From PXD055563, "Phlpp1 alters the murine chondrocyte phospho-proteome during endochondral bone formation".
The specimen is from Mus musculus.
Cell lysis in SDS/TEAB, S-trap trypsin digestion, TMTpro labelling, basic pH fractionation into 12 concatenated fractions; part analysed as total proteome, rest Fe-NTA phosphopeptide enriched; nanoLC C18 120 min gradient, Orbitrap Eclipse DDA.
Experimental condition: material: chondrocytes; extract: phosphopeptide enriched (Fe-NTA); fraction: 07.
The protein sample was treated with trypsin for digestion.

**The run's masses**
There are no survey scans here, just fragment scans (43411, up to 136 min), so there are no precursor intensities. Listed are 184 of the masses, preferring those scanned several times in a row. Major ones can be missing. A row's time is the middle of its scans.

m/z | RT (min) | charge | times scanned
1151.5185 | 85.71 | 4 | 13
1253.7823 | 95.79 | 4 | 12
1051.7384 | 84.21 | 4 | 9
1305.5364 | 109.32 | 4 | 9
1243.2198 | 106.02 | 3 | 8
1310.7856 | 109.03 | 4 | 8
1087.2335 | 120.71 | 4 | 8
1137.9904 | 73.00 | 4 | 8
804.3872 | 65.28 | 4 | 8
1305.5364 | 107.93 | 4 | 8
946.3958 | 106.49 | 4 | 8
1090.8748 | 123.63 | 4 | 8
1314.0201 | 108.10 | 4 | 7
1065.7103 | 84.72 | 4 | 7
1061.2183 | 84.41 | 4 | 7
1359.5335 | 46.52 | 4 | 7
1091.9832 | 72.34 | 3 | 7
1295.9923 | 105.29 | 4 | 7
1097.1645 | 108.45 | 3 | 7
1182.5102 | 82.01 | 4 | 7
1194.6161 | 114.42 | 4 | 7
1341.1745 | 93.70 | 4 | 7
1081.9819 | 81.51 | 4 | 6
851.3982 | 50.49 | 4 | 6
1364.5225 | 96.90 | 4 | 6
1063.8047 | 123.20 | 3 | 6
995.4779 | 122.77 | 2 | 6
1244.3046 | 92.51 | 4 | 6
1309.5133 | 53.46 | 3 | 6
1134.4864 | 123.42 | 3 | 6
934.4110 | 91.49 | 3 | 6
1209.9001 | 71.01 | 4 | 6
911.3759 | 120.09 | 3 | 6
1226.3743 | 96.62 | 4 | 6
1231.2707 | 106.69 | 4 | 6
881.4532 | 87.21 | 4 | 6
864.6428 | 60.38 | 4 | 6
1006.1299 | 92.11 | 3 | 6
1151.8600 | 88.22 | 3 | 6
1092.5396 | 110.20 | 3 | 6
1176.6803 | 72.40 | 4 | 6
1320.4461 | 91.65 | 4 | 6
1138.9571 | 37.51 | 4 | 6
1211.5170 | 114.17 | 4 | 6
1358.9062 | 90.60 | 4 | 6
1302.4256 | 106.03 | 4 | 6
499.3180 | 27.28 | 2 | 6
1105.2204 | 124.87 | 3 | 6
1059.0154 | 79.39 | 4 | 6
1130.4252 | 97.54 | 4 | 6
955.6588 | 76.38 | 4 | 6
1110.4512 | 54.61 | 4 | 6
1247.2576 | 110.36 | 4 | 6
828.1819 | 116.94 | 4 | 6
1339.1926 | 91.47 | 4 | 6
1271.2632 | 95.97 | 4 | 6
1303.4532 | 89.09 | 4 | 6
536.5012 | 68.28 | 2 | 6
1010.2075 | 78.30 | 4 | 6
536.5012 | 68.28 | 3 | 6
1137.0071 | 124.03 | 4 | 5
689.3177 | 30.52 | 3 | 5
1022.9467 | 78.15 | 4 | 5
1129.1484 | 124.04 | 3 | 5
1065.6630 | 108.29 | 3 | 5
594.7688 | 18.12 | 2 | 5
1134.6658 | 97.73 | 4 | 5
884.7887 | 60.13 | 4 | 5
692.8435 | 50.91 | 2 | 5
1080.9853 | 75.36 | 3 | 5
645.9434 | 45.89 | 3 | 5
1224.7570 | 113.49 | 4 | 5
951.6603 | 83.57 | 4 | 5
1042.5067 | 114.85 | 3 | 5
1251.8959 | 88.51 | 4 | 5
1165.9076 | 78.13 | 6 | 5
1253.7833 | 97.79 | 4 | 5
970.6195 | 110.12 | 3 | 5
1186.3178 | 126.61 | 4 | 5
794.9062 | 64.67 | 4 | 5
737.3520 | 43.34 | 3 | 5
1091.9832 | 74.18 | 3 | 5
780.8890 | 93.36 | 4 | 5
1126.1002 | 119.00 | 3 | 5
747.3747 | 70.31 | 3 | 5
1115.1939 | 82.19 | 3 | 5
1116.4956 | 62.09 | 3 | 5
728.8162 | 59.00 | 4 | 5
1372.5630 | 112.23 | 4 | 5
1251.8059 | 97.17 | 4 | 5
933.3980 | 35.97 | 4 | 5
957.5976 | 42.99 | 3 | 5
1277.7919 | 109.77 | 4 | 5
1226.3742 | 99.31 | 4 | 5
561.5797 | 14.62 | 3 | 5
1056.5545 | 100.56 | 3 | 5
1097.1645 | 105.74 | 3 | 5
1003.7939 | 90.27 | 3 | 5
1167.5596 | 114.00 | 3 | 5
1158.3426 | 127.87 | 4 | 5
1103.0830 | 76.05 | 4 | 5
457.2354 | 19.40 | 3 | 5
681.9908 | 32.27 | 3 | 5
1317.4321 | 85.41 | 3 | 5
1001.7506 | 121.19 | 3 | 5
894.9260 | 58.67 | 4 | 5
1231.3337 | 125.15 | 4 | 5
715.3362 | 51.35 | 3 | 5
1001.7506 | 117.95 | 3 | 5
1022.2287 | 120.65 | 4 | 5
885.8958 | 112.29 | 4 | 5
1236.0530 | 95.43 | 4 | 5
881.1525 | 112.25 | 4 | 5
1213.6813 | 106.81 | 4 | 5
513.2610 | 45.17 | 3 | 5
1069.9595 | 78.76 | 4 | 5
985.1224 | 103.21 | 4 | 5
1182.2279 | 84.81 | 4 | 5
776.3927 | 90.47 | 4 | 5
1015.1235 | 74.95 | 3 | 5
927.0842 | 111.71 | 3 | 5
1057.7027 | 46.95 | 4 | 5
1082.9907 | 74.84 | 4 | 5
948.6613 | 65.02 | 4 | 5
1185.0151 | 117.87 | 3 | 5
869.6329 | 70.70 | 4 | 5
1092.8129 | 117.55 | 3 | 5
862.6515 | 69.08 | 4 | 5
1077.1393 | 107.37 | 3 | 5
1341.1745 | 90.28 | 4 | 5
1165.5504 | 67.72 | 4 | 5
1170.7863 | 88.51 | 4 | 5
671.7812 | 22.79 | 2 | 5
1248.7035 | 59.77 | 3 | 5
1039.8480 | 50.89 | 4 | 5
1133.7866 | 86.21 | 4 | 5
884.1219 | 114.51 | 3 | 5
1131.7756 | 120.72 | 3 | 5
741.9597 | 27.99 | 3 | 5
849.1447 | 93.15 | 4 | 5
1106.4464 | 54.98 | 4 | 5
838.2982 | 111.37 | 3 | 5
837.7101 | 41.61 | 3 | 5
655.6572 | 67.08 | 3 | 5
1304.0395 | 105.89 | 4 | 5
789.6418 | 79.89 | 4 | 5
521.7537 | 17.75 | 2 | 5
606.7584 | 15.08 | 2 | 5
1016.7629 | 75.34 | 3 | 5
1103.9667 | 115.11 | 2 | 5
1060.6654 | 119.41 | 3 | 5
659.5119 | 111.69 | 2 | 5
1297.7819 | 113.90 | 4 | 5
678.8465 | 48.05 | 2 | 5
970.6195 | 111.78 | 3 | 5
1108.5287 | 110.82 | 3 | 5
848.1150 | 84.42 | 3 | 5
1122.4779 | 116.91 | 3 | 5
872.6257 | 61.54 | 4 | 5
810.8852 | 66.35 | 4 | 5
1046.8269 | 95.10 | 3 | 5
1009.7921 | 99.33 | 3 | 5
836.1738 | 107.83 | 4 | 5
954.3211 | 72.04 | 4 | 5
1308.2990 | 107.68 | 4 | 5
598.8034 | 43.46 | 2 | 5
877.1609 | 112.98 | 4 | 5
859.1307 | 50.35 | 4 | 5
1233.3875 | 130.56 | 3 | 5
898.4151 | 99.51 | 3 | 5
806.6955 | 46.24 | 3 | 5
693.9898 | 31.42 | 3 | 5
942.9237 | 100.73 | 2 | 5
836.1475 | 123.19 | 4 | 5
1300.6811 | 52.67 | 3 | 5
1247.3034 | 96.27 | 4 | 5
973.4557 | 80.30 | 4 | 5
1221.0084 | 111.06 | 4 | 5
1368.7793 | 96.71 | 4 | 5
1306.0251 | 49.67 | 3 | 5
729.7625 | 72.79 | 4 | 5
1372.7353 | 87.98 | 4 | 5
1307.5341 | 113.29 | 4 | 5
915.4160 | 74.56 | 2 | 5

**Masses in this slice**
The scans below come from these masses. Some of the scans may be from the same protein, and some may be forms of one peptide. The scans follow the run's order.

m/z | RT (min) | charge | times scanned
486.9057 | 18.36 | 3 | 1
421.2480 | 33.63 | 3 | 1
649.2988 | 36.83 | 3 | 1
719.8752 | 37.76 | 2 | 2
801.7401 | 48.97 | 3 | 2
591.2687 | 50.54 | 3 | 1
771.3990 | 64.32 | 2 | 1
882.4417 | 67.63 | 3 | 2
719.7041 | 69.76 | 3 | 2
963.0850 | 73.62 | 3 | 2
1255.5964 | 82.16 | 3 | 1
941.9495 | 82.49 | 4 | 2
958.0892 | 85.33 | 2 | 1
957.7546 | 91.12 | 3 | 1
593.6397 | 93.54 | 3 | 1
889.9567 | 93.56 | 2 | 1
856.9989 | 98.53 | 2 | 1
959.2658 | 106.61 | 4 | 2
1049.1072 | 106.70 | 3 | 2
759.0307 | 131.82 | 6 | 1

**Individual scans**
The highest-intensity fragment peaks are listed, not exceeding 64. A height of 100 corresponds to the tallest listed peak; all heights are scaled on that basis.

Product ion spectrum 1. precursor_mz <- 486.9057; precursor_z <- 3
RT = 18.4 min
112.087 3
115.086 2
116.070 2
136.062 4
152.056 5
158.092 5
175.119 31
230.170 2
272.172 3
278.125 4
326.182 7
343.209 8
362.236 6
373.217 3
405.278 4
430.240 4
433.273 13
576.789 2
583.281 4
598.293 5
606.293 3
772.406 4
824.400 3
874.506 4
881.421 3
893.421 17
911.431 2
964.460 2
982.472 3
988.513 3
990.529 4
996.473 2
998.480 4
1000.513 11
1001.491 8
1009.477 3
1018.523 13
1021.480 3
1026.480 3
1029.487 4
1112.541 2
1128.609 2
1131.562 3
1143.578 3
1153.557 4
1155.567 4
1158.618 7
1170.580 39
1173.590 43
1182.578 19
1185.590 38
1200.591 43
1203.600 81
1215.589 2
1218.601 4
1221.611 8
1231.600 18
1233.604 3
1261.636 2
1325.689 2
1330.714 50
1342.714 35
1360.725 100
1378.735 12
Marked peaks:
112.087: R-17 immonium
158.092: y1-17
175.119: y1
326.182: y3-17
343.209: y3
362.236: b1
373.217: b5-98(2+)
405.278: a2
430.240: y4
433.273: b2
598.293: y6-18
772.406: y7
1018.523: b8-98
First choice: [TMTpro]-GASS[Phospho]REGSPAR
Confidence in the match: 0.65
Alternative assignments: [TMTpro]-GAS[Phospho]SREGSPAR - 0.20
Too few site-determining ions to place the modification firmly.
Source protein: BAG family molecular chaperone regulator 3 (Bag3, Q9JLV1)

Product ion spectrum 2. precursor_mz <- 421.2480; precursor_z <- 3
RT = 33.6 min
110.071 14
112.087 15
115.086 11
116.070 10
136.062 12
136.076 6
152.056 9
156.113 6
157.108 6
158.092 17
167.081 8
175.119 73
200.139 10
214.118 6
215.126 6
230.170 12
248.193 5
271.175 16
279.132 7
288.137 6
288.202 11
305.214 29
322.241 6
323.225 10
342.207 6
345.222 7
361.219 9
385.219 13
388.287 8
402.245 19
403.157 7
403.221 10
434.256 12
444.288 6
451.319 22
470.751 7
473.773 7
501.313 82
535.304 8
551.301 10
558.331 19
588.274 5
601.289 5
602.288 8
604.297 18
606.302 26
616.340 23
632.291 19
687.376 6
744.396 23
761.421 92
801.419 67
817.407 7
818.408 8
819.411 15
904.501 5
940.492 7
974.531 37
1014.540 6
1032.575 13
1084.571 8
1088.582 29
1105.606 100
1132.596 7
Marked peaks:
112.087: R-17 immonium
157.108: y1-18
158.092: y1-17
175.119: y1
214.118: VN internal
271.175: y2-17
288.202: y2
305.214: whole tag
385.219: y3-17
402.245: y3
501.313: y4
535.304: b8-18(2+)
558.331: b3-17
616.340: y5
687.376: y6
744.396: y7
761.421: b5
801.419: y8
974.531: b7
First choice: [TMTpro]-RGGADVNIR
Confidence in the match: 0.99
Alternative assignments: n/a
Source protein: U1 small nuclear ribonucleoprotein 70 kDa (Snrnp70, Q62376)

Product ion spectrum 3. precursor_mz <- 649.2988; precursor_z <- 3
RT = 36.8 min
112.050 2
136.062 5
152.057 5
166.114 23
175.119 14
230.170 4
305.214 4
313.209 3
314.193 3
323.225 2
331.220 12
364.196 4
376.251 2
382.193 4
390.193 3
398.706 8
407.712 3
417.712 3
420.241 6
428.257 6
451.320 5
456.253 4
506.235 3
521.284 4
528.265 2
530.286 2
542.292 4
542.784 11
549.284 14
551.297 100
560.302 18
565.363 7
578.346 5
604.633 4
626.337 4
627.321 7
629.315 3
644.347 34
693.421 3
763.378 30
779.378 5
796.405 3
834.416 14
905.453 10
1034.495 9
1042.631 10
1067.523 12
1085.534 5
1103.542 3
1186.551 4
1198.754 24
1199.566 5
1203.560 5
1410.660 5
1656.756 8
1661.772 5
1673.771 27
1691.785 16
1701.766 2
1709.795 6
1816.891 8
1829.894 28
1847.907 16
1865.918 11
Marked peaks:
166.114: y2(2+)
175.119: y1
305.214: whole tag
313.209: y2-18
314.193: y2-17
331.220: y2
364.196: y6-98(2+)
407.712: y7-98(2+)
420.241: b1
521.284: a2
549.284: b2
626.337: y5-18
627.321: y5-17
644.347: y5
763.378: b4
834.416: b5
905.453: b6
1034.495: b7
1085.534: y10-98
First choice: [TMTpro]-DEVDAAEST[Phospho]PTDRR
Confidence in the match: 0.95
Alternative assignments: n/a
Source protein: Band 4.1-like protein 3 (Epb41l3, Q9WV92)

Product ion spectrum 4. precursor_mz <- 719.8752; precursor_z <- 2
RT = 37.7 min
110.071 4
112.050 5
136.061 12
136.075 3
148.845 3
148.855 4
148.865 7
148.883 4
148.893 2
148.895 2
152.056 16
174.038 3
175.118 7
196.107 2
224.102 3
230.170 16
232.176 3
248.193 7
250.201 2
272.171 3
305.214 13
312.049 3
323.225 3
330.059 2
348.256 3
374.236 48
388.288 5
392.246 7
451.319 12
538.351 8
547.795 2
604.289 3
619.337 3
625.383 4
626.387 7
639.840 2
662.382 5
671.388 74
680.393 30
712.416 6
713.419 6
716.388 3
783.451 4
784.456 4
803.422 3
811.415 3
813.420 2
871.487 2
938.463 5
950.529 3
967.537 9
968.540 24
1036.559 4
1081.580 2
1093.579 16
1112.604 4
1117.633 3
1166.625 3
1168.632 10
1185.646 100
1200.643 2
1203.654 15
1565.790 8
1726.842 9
Marked peaks:
305.214: whole tag
451.319: y1
538.351: y2
625.383: y3
712.416: y4
716.388: b5-98
783.451: y5
803.422: b6-98
967.537: y7
First choice: [TMTpro]-S[Phospho]PSASSSK[TMTpro]
Confidence in the match: 0.90
Alternative assignments: n/a
Source protein: DNA polymerase eta (Polh, Q9JJN0)

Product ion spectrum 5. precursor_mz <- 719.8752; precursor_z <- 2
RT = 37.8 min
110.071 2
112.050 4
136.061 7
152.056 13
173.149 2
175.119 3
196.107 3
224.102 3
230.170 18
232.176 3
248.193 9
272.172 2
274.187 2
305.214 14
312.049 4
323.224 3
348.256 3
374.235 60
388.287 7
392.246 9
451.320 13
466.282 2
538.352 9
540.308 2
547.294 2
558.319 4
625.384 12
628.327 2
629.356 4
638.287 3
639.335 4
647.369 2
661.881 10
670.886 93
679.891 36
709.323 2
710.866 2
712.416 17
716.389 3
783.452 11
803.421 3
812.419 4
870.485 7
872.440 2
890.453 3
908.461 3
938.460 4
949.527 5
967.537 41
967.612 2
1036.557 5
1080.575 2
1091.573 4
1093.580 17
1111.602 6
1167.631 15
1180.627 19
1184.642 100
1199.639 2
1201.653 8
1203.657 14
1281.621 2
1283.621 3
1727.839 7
The same precursor as scan 4 and at about the same time. Recurring here: that scan's y1, y2, y3, y4, y5 and y7.
Marked peaks:
305.214: whole tag
451.320: y1
538.352: y2
558.319: b3-98
625.384: y3
629.356: b4-98
638.287: b3-18
670.886: prec-98(2+)
709.323: b4-18
710.866: prec-18(2+)
712.416: y4
716.389: b5-98
783.452: y5
803.421: b6-98
870.485: y6
890.453: b7-98
949.527: y7-18
967.537: y7
First choice: [TMTpro]-S[Phospho]PSASSSK[TMTpro]
Confidence in the match: 0.99
Alternative assignments: n/a
Source protein: DNA polymerase eta (Polh, Q9JJN0)

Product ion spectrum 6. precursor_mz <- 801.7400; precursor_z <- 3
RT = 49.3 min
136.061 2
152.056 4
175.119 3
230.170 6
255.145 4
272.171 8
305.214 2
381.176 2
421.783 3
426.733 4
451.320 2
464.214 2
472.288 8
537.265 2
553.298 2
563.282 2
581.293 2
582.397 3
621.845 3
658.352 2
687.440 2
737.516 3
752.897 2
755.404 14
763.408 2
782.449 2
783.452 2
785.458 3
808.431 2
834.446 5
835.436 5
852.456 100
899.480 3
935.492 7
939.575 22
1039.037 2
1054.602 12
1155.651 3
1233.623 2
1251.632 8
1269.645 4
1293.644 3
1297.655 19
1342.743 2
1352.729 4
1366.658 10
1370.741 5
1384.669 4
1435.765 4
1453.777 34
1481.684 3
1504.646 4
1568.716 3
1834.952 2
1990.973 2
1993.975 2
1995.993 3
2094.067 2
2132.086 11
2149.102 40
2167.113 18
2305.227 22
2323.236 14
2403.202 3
Marked peaks:
175.119: y1
255.145: y2-17
272.171: y2
305.214: whole tag
381.176: PPGE internal
426.733: y8(2+)
472.288: y4
581.293: PPGETV internal
658.352: y6
737.516: b1
755.404: y7
834.446: y8-18
835.436: y8-17
852.456: y8
935.492: y9-18
1251.632: y12-18
1269.645: y12
1352.729: b7-98
1366.658: y13-18
1384.669: y13
1453.777: b8-98
1481.684: y14-18
1568.716: y15-98
2403.202: prec
First choice: [TMTpro]-K[TMTpro]S[Phospho]N[Deamidated]DTSQTPPGETVPR
Confidence in the match: 0.90
Alternative assignments: n/a
Source protein: Calpastatin (Cast, P51125)

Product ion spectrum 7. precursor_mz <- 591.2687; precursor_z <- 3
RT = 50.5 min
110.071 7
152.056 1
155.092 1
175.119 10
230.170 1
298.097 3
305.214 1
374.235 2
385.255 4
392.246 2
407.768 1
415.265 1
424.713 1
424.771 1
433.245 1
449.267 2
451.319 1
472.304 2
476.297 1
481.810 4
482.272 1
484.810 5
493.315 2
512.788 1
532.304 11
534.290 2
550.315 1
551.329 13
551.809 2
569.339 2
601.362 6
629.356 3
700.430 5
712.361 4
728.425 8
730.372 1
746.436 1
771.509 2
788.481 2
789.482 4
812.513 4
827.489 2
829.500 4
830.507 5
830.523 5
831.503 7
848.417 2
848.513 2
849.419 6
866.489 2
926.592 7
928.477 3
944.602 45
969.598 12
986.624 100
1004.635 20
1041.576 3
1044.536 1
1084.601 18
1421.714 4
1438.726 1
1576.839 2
Marked peaks:
110.071: H immonium
175.119: y1
305.214: whole tag
385.255: y3
392.246: b1
424.713: y7-98(2+)
433.245: b6-98(2+)
449.267: b2
532.304: b3-98
551.329: y5-98
629.356: b4-98
728.425: b5-98
848.417: y7-98
1044.536: y9-98
First choice: [TMTpro]-SGT[Phospho]PVHC[Carbamidomethyl]PS[Phospho]PIR
Confidence in the match: 0.99
Alternative assignments: n/a
Source protein: BAG family molecular chaperone regulator 3 (Bag3, Q9JLV1)

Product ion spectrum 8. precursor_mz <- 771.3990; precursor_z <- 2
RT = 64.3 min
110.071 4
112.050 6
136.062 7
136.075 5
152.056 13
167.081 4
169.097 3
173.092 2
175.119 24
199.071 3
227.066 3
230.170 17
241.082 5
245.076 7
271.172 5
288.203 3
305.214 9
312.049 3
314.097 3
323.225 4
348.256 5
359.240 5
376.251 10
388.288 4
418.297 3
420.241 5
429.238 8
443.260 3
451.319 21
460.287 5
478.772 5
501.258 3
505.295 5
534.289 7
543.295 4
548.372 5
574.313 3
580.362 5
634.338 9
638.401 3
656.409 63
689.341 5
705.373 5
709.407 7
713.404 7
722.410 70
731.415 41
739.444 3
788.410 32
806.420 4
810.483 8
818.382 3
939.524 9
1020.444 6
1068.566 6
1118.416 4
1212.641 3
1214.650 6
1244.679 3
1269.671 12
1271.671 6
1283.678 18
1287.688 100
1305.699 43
Marked peaks:
175.119: y1
288.203: y2
305.214: whole tag
348.256: a1
359.240: y3
376.251: b1
443.260: y4-17
460.287: y4
505.295: b2
634.338: b3
638.401: y6-18
656.409: y6
705.373: b4
722.410: prec-98(2+)
739.444: y7-98
788.410: b5-98
810.483: y8-98
939.524: y9-98
1068.566: y10-98
First choice: [TMTpro]-AEEAT[Phospho]PVTALR
Confidence in the match: 0.99
Alternative assignments: n/a
Source protein: Band 4.1-like protein 3 (Epb41l3, Q9WV92)

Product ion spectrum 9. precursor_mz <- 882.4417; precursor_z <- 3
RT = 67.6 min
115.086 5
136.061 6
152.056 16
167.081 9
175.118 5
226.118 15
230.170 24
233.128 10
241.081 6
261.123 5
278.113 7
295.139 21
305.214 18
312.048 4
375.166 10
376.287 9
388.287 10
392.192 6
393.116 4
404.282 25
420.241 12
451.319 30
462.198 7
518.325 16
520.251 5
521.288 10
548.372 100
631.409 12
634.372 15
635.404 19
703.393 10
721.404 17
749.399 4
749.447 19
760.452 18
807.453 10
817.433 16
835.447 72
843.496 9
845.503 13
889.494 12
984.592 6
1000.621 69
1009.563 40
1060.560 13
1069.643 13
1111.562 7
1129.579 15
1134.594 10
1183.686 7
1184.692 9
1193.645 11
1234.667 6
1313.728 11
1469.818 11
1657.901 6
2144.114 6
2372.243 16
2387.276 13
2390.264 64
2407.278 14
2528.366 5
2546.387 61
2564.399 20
Marked peaks:
305.214: whole tag
375.166: PYN internal
393.116: PQS[Phospho] internal
420.241: b1
451.319: y1
462.198: SPYN internal
521.288: b2
548.372: y2
634.372: b3
635.404: y3
703.393: b4-18
721.404: b4
749.447: y4
807.453: a5
817.433: b5-18
835.447: b5
1009.563: y6
1060.560: b7
1129.579: b8-98
1193.645: y8
First choice: [TMTpro]-DTLSNPQS[Phospho]PQPSPYNSPK[TMTpro]
Confidence in the match: 0.95
Alternative assignments: n/a
Source protein: E3 ubiquitin-protein ligase NEDD4-like (Nedd4l, Q8CFI0)

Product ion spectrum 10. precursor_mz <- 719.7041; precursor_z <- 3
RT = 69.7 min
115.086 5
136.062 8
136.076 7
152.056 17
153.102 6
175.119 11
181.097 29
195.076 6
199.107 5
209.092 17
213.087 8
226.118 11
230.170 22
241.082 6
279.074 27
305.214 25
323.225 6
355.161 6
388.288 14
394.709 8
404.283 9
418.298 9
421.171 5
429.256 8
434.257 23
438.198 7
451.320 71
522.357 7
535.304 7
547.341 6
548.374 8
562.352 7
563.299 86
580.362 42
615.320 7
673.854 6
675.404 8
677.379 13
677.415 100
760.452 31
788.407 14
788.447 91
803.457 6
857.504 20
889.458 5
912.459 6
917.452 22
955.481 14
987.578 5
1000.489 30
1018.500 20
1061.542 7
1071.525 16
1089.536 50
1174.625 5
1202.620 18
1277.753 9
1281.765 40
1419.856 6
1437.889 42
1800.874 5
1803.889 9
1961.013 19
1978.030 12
Marked peaks:
226.118: PQ internal
279.074: PT[Phospho] internal
305.214: whole tag
355.161: EPQ internal
429.256: y5-98(2+)
434.257: b1
451.320: y1
535.304: a2
562.352: y2-18
563.299: b2
580.362: y2
677.415: y3
760.452: y4-98
788.407: b4
857.504: y5-98
889.458: a5
917.452: b5
955.481: y5
1000.489: b6-18
1018.500: b6
1061.542: a7
1071.525: b7-18
1089.536: b7
1174.625: a8
1202.620: b8
First choice: [TMTpro]-EEPQETAIPT[Phospho]PEK[TMTpro]
Confidence in the match: 0.99
Alternative assignments: n/a
Source protein: Mediator of DNA damage checkpoint protein 1 (Mdc1, Q5PSV9)

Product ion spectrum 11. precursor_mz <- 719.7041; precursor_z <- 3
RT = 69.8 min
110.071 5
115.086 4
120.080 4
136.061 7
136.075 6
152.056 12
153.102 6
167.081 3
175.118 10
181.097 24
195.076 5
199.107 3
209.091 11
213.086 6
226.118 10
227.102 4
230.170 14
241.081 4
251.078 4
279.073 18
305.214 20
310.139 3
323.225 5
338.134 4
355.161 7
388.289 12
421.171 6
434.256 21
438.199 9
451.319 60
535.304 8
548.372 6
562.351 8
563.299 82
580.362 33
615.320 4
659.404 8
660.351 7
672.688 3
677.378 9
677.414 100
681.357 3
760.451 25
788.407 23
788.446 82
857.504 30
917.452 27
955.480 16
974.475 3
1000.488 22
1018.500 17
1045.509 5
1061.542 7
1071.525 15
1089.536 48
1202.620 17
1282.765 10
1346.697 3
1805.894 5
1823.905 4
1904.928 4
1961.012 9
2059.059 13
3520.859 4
Same precursor as scan 10 and at about the same time. Shared peaks include scan 10's b5, b6, b7, b8, y1, y2, y3 and y5.
Marked peaks:
199.107: EP-28 internal
209.091: EP-18 internal
226.118: PQ internal
227.102: EP internal
251.078: PT[Phospho]-28 internal
279.073: PT[Phospho] internal
305.214: whole tag
355.161: EPQ internal
434.256: b1
451.319: y1
535.304: a2
562.351: y2-18
563.299: b2
580.362: y2
659.404: y3-18
660.351: b3
677.414: y3
760.451: y4-98
788.407: b4
857.504: y5-98
917.452: b5
955.480: y5
1000.488: b6-18
1018.500: b6
1061.542: a7
1071.525: b7-18
1089.536: b7
1202.620: b8
First choice: [TMTpro]-EEPQETAIPT[Phospho]PEK[TMTpro]
Confidence in the match: 0.99
Alternative assignments: n/a
Source protein: Mediator of DNA damage checkpoint protein 1 (Mdc1, Q5PSV9)

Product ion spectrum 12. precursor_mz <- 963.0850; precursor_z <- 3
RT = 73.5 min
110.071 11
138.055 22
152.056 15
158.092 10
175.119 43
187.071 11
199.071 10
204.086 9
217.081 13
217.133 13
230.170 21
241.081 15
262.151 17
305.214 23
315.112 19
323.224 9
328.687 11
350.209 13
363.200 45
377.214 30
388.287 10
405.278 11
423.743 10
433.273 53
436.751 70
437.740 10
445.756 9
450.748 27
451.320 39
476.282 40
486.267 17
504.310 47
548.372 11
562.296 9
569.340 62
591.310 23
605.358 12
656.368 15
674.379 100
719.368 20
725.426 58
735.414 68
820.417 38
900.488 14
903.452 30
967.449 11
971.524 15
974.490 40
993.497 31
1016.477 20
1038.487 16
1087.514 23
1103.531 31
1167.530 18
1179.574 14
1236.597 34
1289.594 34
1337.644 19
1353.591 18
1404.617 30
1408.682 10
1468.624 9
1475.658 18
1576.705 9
Marked peaks:
158.092: y1-17
175.119: y1
262.151: y2
305.214: whole tag
363.200: y3
405.278: a1
433.273: b1
476.282: y4
504.310: b2
591.310: y5
605.358: b3
674.379: b4-98
719.368: y6
820.417: y7
903.452: y8-64
967.449: y8
974.490: y9-64
1016.477: b6
1038.487: y9
1087.514: b7
1103.531: y10-64
1167.530: y10
1289.594: y12-64
1353.591: y12
1404.617: y13-64
1468.624: y13
1475.658: y14-64
1576.705: y15-64
First choice: [TMTpro]-QATS[Phospho]PFAC[Carbamidomethyl]TADGEEAM[Oxidation]TQDLTSR
Confidence in the match: 0.99
Alternative assignments: n/a
Source protein: Transcription factor SOX-6 (Sox6, P40645)

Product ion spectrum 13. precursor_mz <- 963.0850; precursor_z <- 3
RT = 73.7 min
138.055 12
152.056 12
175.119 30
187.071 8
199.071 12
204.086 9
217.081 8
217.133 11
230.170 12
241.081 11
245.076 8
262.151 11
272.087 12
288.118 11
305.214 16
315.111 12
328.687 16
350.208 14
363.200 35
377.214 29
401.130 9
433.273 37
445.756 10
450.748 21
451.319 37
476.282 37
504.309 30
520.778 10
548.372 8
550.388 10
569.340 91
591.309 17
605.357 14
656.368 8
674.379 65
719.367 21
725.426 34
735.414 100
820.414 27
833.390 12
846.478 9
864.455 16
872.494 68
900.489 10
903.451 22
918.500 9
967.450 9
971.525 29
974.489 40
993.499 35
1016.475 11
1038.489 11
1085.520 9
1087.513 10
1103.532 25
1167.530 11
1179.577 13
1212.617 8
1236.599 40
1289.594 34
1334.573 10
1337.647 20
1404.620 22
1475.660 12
The same precursor as scan 12 and at about the same time. Shared peaks include that scan's y3, y4, y5, y6, y7, y8, y9 and y10.
Marked peaks:
175.119: y1
262.151: y2
288.118: TAD internal
305.214: whole tag
363.200: y3
433.273: b1
476.282: y4
504.309: b2
591.309: y5
605.357: b3
674.379: b4-98
719.367: y6
820.414: y7
903.451: y8-64
918.500: b6-98
967.450: y8
974.489: y9-64
1016.475: b6
1038.489: y9
1087.513: b7
1103.532: y10-64
1167.530: y10
1289.594: y12-64
1404.620: y13-64
1475.660: y14-64
First choice: [TMTpro]-QATS[Phospho]PFAC[Carbamidomethyl]TADGEEAM[Oxidation]TQDLTSR
Confidence in the match: 0.99
Alternative assignments: n/a
Source protein: Transcription factor SOX-6 (Sox6, P40645)

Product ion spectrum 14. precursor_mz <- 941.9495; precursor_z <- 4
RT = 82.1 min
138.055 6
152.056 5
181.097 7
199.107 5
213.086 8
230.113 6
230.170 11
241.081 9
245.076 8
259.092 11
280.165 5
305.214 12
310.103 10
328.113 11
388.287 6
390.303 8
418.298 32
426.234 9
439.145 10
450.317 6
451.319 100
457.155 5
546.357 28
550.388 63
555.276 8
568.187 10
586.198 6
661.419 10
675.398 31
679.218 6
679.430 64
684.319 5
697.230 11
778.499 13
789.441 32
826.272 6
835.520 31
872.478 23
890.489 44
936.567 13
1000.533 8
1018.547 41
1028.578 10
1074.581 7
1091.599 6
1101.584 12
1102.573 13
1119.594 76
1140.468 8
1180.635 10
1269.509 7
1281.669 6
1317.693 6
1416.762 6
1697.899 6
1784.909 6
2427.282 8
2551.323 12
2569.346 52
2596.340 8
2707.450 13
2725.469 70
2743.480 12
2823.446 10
Marked peaks:
181.097: TP-18 internal
199.107: TP internal
230.113: TQ internal
241.081: EE-18 internal
245.076: DE internal
259.092: EE internal
305.214: whole tag
390.303: a1
418.298: b1
426.234: PTVQ internal
451.319: y1
546.357: b2
550.388: y2
555.276: PTVQE internal
661.419: y3-18
675.398: b3
679.430: y3
684.319: PTVQEE internal
778.499: y4
789.441: b4
835.520: y5
872.478: b5-18
890.489: b5
936.567: y6
1000.533: b6-18
1018.547: b6
1091.599: a7
1101.584: b7-18
1102.573: b7-17
1119.594: b7
1180.635: y8
1317.693: b9
1416.762: b10
1784.909: b13-18
First choice: [TMTpro]-IQENTQTPTVQEES[Phospho]EEEEVDETGVEVK[TMTpro]
Confidence in the match: 0.98
Alternative assignments: n/a
Source protein: Nascent polypeptide-associated complex subunit alpha (Naca, Q60817)

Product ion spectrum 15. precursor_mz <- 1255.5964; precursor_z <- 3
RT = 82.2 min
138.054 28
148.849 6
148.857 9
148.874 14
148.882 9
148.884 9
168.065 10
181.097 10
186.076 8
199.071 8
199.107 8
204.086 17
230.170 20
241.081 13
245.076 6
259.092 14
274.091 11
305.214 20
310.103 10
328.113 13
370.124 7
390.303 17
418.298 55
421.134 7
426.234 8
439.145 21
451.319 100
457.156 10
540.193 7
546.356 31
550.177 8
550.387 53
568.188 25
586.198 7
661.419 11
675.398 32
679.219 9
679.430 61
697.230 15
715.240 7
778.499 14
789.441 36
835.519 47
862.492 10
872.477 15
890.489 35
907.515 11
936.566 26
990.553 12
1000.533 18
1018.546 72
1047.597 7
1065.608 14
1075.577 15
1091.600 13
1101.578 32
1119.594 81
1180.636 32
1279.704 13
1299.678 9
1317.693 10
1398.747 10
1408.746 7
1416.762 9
Same neutral mass as scan 14, in a different charge state and at about the same time. Recurring here: scan 14's b10, y1, y2, y3, y4, y5, y6 and y8.
Marked peaks:
181.097: TP-18 internal
199.107: TP internal
241.081: EE-18 internal
245.076: DE internal
259.092: EE internal
305.214: whole tag
390.303: a1
418.298: b1
426.234: PTVQ internal
451.319: y1
546.356: b2
550.387: y2
661.419: y3-18
675.398: b3
679.430: y3
778.499: y4
789.441: b4
835.519: y5
862.492: a5
872.477: b5-18
890.489: b5
936.566: y6
990.553: a6
1000.533: b6-18
1018.546: b6
1047.597: y7-18
1065.608: y7
1091.600: a7
1101.578: b7-18
1119.594: b7
1180.636: y8
1279.704: y9
1299.678: b9-18
1317.693: b9
1398.747: b10-18
1408.746: y10
1416.762: b10
First choice: [TMTpro]-IQENTQTPTVQEES[Phospho]EEEEVDETGVEVK[TMTpro]
Confidence in the match: 0.98
Alternative assignments: n/a
Source protein: Nascent polypeptide-associated complex subunit alpha (Naca, Q60817)

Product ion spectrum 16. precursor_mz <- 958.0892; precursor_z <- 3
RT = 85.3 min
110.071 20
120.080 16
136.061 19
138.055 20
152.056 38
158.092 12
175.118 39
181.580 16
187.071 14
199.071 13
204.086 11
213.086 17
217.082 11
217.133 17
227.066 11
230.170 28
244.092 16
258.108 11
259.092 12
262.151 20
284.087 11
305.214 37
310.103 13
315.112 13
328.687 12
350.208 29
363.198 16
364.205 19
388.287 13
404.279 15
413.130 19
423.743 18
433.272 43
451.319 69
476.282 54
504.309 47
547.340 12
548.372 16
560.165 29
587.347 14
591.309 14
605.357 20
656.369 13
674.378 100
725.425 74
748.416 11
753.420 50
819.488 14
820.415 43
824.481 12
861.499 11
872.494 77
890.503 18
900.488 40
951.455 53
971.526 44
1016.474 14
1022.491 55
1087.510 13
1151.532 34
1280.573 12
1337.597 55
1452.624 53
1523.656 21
Marked peaks:
120.080: F immonium
158.092: y1-17
175.118: y1
187.071: AD internal
244.092: QD internal
259.092: EE internal
262.151: y2
305.214: whole tag
363.198: y3
433.272: b1
476.282: y4
504.309: b2
587.347: b3-18
591.309: y5
605.357: b3
674.378: b4-98
820.415: y7
951.455: y8
1016.474: b6
1022.491: y9
1087.510: b7
1151.532: y10
1280.573: y11
1337.597: y12
1452.624: y13
1523.656: y14
First choice: [TMTpro]-QATS[Phospho]PFAC[Carbamidomethyl]TADGEEAMTQDLTSR with an M+1 precursor
Confidence in the match: 0.98
Alternative assignments: n/a
Source protein: Transcription factor SOX-6 (Sox6, P40645)

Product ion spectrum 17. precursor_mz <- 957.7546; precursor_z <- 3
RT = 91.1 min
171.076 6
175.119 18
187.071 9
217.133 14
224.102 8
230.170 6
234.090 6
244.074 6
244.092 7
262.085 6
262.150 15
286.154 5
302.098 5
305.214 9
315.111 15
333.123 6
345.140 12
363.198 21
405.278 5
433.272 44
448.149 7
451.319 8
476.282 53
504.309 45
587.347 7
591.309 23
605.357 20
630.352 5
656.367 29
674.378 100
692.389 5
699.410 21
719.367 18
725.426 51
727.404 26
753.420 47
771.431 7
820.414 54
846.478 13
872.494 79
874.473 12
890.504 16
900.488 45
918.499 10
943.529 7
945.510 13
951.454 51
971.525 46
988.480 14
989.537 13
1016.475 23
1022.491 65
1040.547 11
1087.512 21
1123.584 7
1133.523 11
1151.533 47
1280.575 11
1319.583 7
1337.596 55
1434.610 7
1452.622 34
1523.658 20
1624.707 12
Compared with scan 12, the neutral mass is about 15.99 Da lighter. The peaks in common include scan 12's b7, y1, y2, y3, y4, y5, y6 and y7. Shifted by that mass: scan 12's y8 to 951.454, y9 to 1022.491, y10 to 1151.533, y12 to 1337.596, y13 to 1452.622.
Marked peaks:
175.119: y1
187.071: AD internal
234.090: C[Carbamidomethyl]T-28 internal
244.074: C[Carbamidomethyl]T-18 internal
244.092: QD internal
262.085: C[Carbamidomethyl]T internal
262.150: y2
302.098: DGE internal
305.214: whole tag
315.111: AC[Carbamidomethyl]T-18 internal
333.123: AC[Carbamidomethyl]T internal
345.140: TQD internal
363.198: y3
405.278: a1
433.272: b1
448.149: C[Carbamidomethyl]TAD internal
476.282: y4
504.309: b2
587.347: b3-18
591.309: y5
605.357: b3
674.378: b4-98
719.367: y6
771.431: b5-98
820.414: y7
918.499: b6-98
951.454: y8
988.480: a6
989.537: b7-98
1016.475: b6
1022.491: y9
1087.512: b7
1133.523: y10-18
1151.533: y10
1280.575: y11
1319.583: y12-18
1337.596: y12
1434.610: y13-18
1452.622: y13
1523.658: y14
1624.707: y15
First choice: [TMTpro]-QATS[Phospho]PFAC[Carbamidomethyl]TADGEEAMTQDLTSR
Confidence in the match: 0.99
Alternative assignments: n/a
Source protein: Transcription factor SOX-6 (Sox6, P40645)

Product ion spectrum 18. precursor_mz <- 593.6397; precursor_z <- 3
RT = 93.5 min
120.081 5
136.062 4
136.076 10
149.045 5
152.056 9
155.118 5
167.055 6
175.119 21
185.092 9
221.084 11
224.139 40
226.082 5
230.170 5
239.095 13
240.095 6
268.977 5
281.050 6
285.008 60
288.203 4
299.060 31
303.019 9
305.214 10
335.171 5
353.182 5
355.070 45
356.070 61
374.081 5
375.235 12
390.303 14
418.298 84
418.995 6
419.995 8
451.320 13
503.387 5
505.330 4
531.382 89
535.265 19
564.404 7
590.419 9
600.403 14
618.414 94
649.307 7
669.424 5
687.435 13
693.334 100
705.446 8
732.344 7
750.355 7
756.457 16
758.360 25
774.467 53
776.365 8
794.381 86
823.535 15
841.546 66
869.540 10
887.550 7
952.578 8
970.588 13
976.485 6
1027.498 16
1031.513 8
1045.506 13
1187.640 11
Marked peaks:
175.119: y1
288.203: y2
305.214: whole tag
375.235: y3
390.303: a1
418.298: b1
503.387: a2
531.382: b2
535.265: y4
590.419: a3
600.403: b3-18
618.414: b3
687.435: b4-18
693.334: y6
705.446: b4
774.467: b5-98
776.365: y7-18
794.381: y7
887.550: b6-98
976.485: y9-98
First choice: [TMTpro]-LLSSS[Phospho]LTTGC[Carbamidomethyl]SLR
Confidence in the match: 0.95
Alternative assignments: n/a
Source protein: N-alpha-acetyltransferase 30 (Naa30, Q8CES0)

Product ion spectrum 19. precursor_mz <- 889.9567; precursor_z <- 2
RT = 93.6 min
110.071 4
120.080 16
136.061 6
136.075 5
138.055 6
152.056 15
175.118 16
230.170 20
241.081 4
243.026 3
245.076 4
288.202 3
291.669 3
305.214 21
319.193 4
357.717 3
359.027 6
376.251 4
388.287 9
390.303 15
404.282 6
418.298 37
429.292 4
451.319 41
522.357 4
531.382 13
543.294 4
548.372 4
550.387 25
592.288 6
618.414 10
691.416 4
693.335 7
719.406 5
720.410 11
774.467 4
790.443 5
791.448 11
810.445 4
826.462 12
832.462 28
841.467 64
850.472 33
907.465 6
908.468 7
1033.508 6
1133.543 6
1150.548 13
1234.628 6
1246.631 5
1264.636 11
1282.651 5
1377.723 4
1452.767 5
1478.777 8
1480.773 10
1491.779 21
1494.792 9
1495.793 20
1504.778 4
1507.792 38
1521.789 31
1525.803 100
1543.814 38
Same neutral mass as scan 18, in a different charge state and at about the same time. A modification may sit on another residue here, which would move the fragments between the two sites. Shared peaks include scan 18's b1, b2, b3, y1, y2 and y6.
Marked peaks:
175.118: y1
288.202: y2
305.214: whole tag
390.303: a1
418.298: b1
531.382: b2
592.288: y5
618.414: b3
693.335: y6
774.467: b5-98
907.465: y8
1150.548: y11-98
First choice: [TMTpro]-LLSS[Phospho]SLTTGC[Carbamidomethyl]SLR
Confidence in the match: 0.50
Alternative assignments: [TMTpro]-LLSSS[Phospho]LTTGC[Carbamidomethyl]SLR - 0.45
Too few site-determining ions to place the modification firmly.
Source protein: N-alpha-acetyltransferase 30 (Naa30, Q8CES0)

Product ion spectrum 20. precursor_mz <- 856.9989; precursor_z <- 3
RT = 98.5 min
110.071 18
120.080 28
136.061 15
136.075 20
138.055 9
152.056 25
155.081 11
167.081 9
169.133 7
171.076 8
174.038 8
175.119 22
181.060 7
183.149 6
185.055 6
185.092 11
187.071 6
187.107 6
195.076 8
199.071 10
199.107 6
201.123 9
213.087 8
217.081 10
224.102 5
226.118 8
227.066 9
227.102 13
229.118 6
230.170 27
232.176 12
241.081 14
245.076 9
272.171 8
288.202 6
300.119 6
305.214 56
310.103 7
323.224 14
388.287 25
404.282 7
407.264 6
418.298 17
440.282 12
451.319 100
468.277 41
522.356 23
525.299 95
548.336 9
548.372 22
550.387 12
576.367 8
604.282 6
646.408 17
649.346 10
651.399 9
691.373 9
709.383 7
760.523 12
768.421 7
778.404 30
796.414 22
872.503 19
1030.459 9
Marked peaks: no assignments
First choice: no peptide assigned

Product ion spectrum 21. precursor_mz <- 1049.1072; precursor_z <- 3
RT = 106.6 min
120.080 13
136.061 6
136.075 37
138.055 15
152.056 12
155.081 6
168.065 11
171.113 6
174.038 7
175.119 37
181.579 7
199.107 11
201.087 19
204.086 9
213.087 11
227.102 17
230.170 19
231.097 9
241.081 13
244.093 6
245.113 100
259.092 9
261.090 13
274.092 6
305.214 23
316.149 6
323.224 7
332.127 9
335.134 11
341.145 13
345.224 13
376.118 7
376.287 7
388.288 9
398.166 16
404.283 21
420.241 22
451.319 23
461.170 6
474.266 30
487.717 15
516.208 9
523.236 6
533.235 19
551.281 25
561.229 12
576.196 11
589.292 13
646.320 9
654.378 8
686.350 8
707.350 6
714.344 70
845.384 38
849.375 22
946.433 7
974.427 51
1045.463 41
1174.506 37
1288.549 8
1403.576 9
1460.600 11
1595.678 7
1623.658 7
Marked peaks:
136.075: Y immonium
201.087: EA internal
227.102: y2-18
244.093: EN internal
245.113: y2
261.090: ME internal
305.214: whole tag
316.149: y3
332.127: MEA internal
335.134: NGY internal
341.145: PEN internal
398.166: PENG internal
420.241: b1
461.170: MEAE internal
551.281: b2
561.229: PENGY internal
686.350: a3
714.344: b3
845.384: b4
946.433: a5
974.427: b5
1045.463: b6
1174.506: b7
1288.549: b9
1403.576: b10
1460.600: b11
1623.658: b12
First choice: [TMTpro]-DMYMEAEGGDGYMAPENGYLMEAAPE
Confidence in the match: 0.99
Alternative assignments: n/a
Source protein: U1 small nuclear ribonucleoprotein 70 kDa (Snrnp70, Q62376)

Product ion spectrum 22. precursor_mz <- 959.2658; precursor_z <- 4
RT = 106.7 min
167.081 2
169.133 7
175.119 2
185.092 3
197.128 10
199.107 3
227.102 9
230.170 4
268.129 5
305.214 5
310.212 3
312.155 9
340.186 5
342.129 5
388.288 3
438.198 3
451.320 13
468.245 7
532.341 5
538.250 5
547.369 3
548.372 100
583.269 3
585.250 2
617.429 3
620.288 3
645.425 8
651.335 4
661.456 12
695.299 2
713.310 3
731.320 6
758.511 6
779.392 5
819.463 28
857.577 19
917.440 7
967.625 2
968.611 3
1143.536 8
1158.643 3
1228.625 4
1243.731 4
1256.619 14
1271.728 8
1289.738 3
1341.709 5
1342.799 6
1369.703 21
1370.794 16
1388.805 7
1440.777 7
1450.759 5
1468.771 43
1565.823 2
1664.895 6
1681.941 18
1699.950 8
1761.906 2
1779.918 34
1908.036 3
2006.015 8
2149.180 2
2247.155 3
Marked peaks:
167.081: PS-18 internal
169.133: VP-28 internal
185.092: PS internal
197.128: VP internal
199.107: PE-28 internal
227.102: PE internal
305.214: whole tag
310.212: IVP internal
312.155: PVD internal
340.186: PEL internal
342.129: DPE internal
451.320: y1
468.245: PELQ internal
538.250: PVDPE internal
548.372: y2
651.335: PVDPEL internal
661.456: y3
819.463: b5-98
857.577: y5
917.440: b5
968.611: y6-17
1143.536: b7
1158.643: b8-98
1228.625: a8
1256.619: b8
1271.728: b9-98
1341.709: a9
1369.703: b9
1370.794: b10-98
1440.777: a10
1450.759: b10-18
1468.771: b10
1565.823: b11
1664.895: b12
1681.941: b13-98
1761.906: b13-18
1779.918: b13
1908.036: b15-98
2006.015: b15
2149.180: b17-98
2247.155: b17
First choice: [TMTpro]-SSTRT[Phospho]PELIVPVDPELQPSTSTEQPVIPK[TMTpro]
Confidence in the match: 0.55
Alternative assignments: [TMTpro]-SS[Phospho]TRTPELIVPVDPELQPSTSTEQPVIPK[TMTpro] - 0.30; [TMTpro]-SST[Phospho]RTPELIVPVDPELQPSTSTEQPVIPK[TMTpro] - 0.15
Too few site-determining ions to place the modification firmly.
Source protein: Mediator of DNA damage checkpoint protein 1 (Mdc1, Q5PSV9)

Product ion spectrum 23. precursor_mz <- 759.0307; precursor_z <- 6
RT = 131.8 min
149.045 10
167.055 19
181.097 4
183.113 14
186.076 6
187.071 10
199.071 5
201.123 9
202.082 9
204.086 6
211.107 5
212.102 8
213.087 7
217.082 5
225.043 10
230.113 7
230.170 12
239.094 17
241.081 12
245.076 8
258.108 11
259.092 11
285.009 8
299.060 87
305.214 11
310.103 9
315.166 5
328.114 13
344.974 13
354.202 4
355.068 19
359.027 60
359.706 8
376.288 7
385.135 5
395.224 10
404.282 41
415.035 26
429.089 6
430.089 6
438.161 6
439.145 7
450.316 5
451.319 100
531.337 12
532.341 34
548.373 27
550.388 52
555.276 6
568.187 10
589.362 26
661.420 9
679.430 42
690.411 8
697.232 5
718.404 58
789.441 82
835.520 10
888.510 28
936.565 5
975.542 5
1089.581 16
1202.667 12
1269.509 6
Marked peaks:
183.113: TV-18 internal
187.071: GE internal
199.071: ES-18 internal
201.123: TV internal
202.082: SN internal
212.102: TQ-18 internal
217.082: ES internal
230.113: TQ internal
241.081: EE-18 internal
245.076: DE internal
258.108: QE internal
259.092: EE internal
305.214: whole tag
315.166: SNI internal
376.288: a1
404.282: b1
451.319: y1
532.341: b2
550.388: y2
555.276: PTVQE internal
589.362: b3
661.420: y3-18
679.430: y3
690.411: a4
718.404: b4
789.441: b5
835.520: y5
888.510: b6
936.565: y6
975.542: b7
1089.581: b8
1202.667: b9
First choice: [TMTpro]-VQGEAVSNIQENTQT[Phospho]PTVQEESEEEEVDETGVEVK[TMTpro]
Confidence in the match: 0.45
Alternative assignments: [TMTpro]-VQGEAVSNIQENTQTPTVQEES[Phospho]EEEEVDETGVEVK[TMTpro] - 0.20; [TMTpro]-VQGEAVSNIQENT[Phospho]QTPTVQEESEEEEVDETGVEVK[TMTpro] - 0.15; [TMTpro]-VQGEAVSNIQENTQTPT[Phospho]VQEESEEEEVDETGVEVK[TMTpro] - 0.10
Too few site-determining ions to place the modification firmly.
Source protein: Nascent polypeptide-associated complex subunit alpha (Naca, Q60817)

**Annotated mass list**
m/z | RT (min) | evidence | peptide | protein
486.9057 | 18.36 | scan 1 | [TMTpro]-GASS[Phospho]REGSPAR (site uncertain) | Bag3
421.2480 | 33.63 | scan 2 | [TMTpro]-RGGADVNIR | Snrnp70
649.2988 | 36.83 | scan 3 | [TMTpro]-DEVDAAEST[Phospho]PTDRR | Epb41l3
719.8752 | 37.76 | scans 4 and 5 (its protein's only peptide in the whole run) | [TMTpro]-S[Phospho]PSASSSK[TMTpro] | Polh (rests on one peptide)
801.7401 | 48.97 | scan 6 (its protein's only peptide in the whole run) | [TMTpro]-K[TMTpro]S[Phospho]N[Deamidated]DTSQTPPGETVPR | Cast (rests on one peptide)
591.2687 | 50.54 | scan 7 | [TMTpro]-SGT[Phospho]PVHC[Carbamidomethyl]PS[Phospho]PIR | Bag3
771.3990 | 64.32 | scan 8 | [TMTpro]-AEEAT[Phospho]PVTALR | Epb41l3
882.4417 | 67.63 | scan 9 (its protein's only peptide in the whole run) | [TMTpro]-DTLSNPQS[Phospho]PQPSPYNSPK[TMTpro] | Nedd4l (rests on one peptide)
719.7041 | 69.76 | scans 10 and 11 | [TMTpro]-EEPQETAIPT[Phospho]PEK[TMTpro] | Mdc1
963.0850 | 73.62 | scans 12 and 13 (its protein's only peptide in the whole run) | [TMTpro]-QATS[Phospho]PFAC[Carbamidomethyl]TADGEEAM[Oxidation]TQDLTSR | Sox6 (rests on one peptide)
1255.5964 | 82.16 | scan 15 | [TMTpro]-IQENTQTPTVQEES[Phospho]EEEEVDETGVEVK[TMTpro] | Naca
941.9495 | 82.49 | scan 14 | [TMTpro]-IQENTQTPTVQEES[Phospho]EEEEVDETGVEVK[TMTpro] | Naca
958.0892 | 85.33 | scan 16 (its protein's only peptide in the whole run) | [TMTpro]-QATS[Phospho]PFAC[Carbamidomethyl]TADGEEAMTQDLTSR with an M+1 precursor | Sox6 (rests on one peptide)
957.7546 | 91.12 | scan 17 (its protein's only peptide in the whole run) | [TMTpro]-QATS[Phospho]PFAC[Carbamidomethyl]TADGEEAMTQDLTSR | Sox6 (rests on one peptide)
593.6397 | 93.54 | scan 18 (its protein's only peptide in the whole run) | [TMTpro]-LLSSS[Phospho]LTTGC[Carbamidomethyl]SLR | Naa30 (rests on one peptide)
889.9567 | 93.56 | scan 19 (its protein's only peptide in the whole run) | [TMTpro]-LLSS[Phospho]SLTTGC[Carbamidomethyl]SLR (site uncertain) | Naa30 (rests on one peptide)
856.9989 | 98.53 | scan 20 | not assigned | -
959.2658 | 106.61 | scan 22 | [TMTpro]-SSTRT[Phospho]PELIVPVDPELQPSTSTEQPVIPK[TMTpro] (site uncertain) | Mdc1
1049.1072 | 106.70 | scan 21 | [TMTpro]-DMYMEAEGGDGYMAPENGYLMEAAPE | Snrnp70
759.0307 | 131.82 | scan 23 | [TMTpro]-VQGEAVSNIQENTQT[Phospho]PTVQEESEEEEVDETGVEVK[TMTpro] (site uncertain) | Naca

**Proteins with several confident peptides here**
- Scans 1 and 7: 2 peptides of BAG family molecular chaperone regulator 3 (Bag3, Q9JLV1). These scans cover residues 278-300 of its 577 residues.
- Scans 2 and 21: 2 peptides of U1 small nuclear ribonucleoprotein 70 kDa (Snrnp70, Q62376). These scans cover residues 201-209 and 423-448 of its 448 residues.
- Scans 3 and 8: 2 peptides of Band 4.1-like protein 3 (Epb41l3, Q9WV92). These scans cover residues 514-524 and 717-730 of its 929 residues.
- Scans 10, 11 and 22: 2 peptides of Mediator of DNA damage checkpoint protein 1 (Mdc1, Q5PSV9). These scans cover residues 1052-1080 and 1471-1483 of its 1707 residues.
- Scans 14, 15 and 23: 2 peptides of Nascent polypeptide-associated complex subunit alpha (Naca, Q60817). These scans cover residues 145-179 of its 215 residues.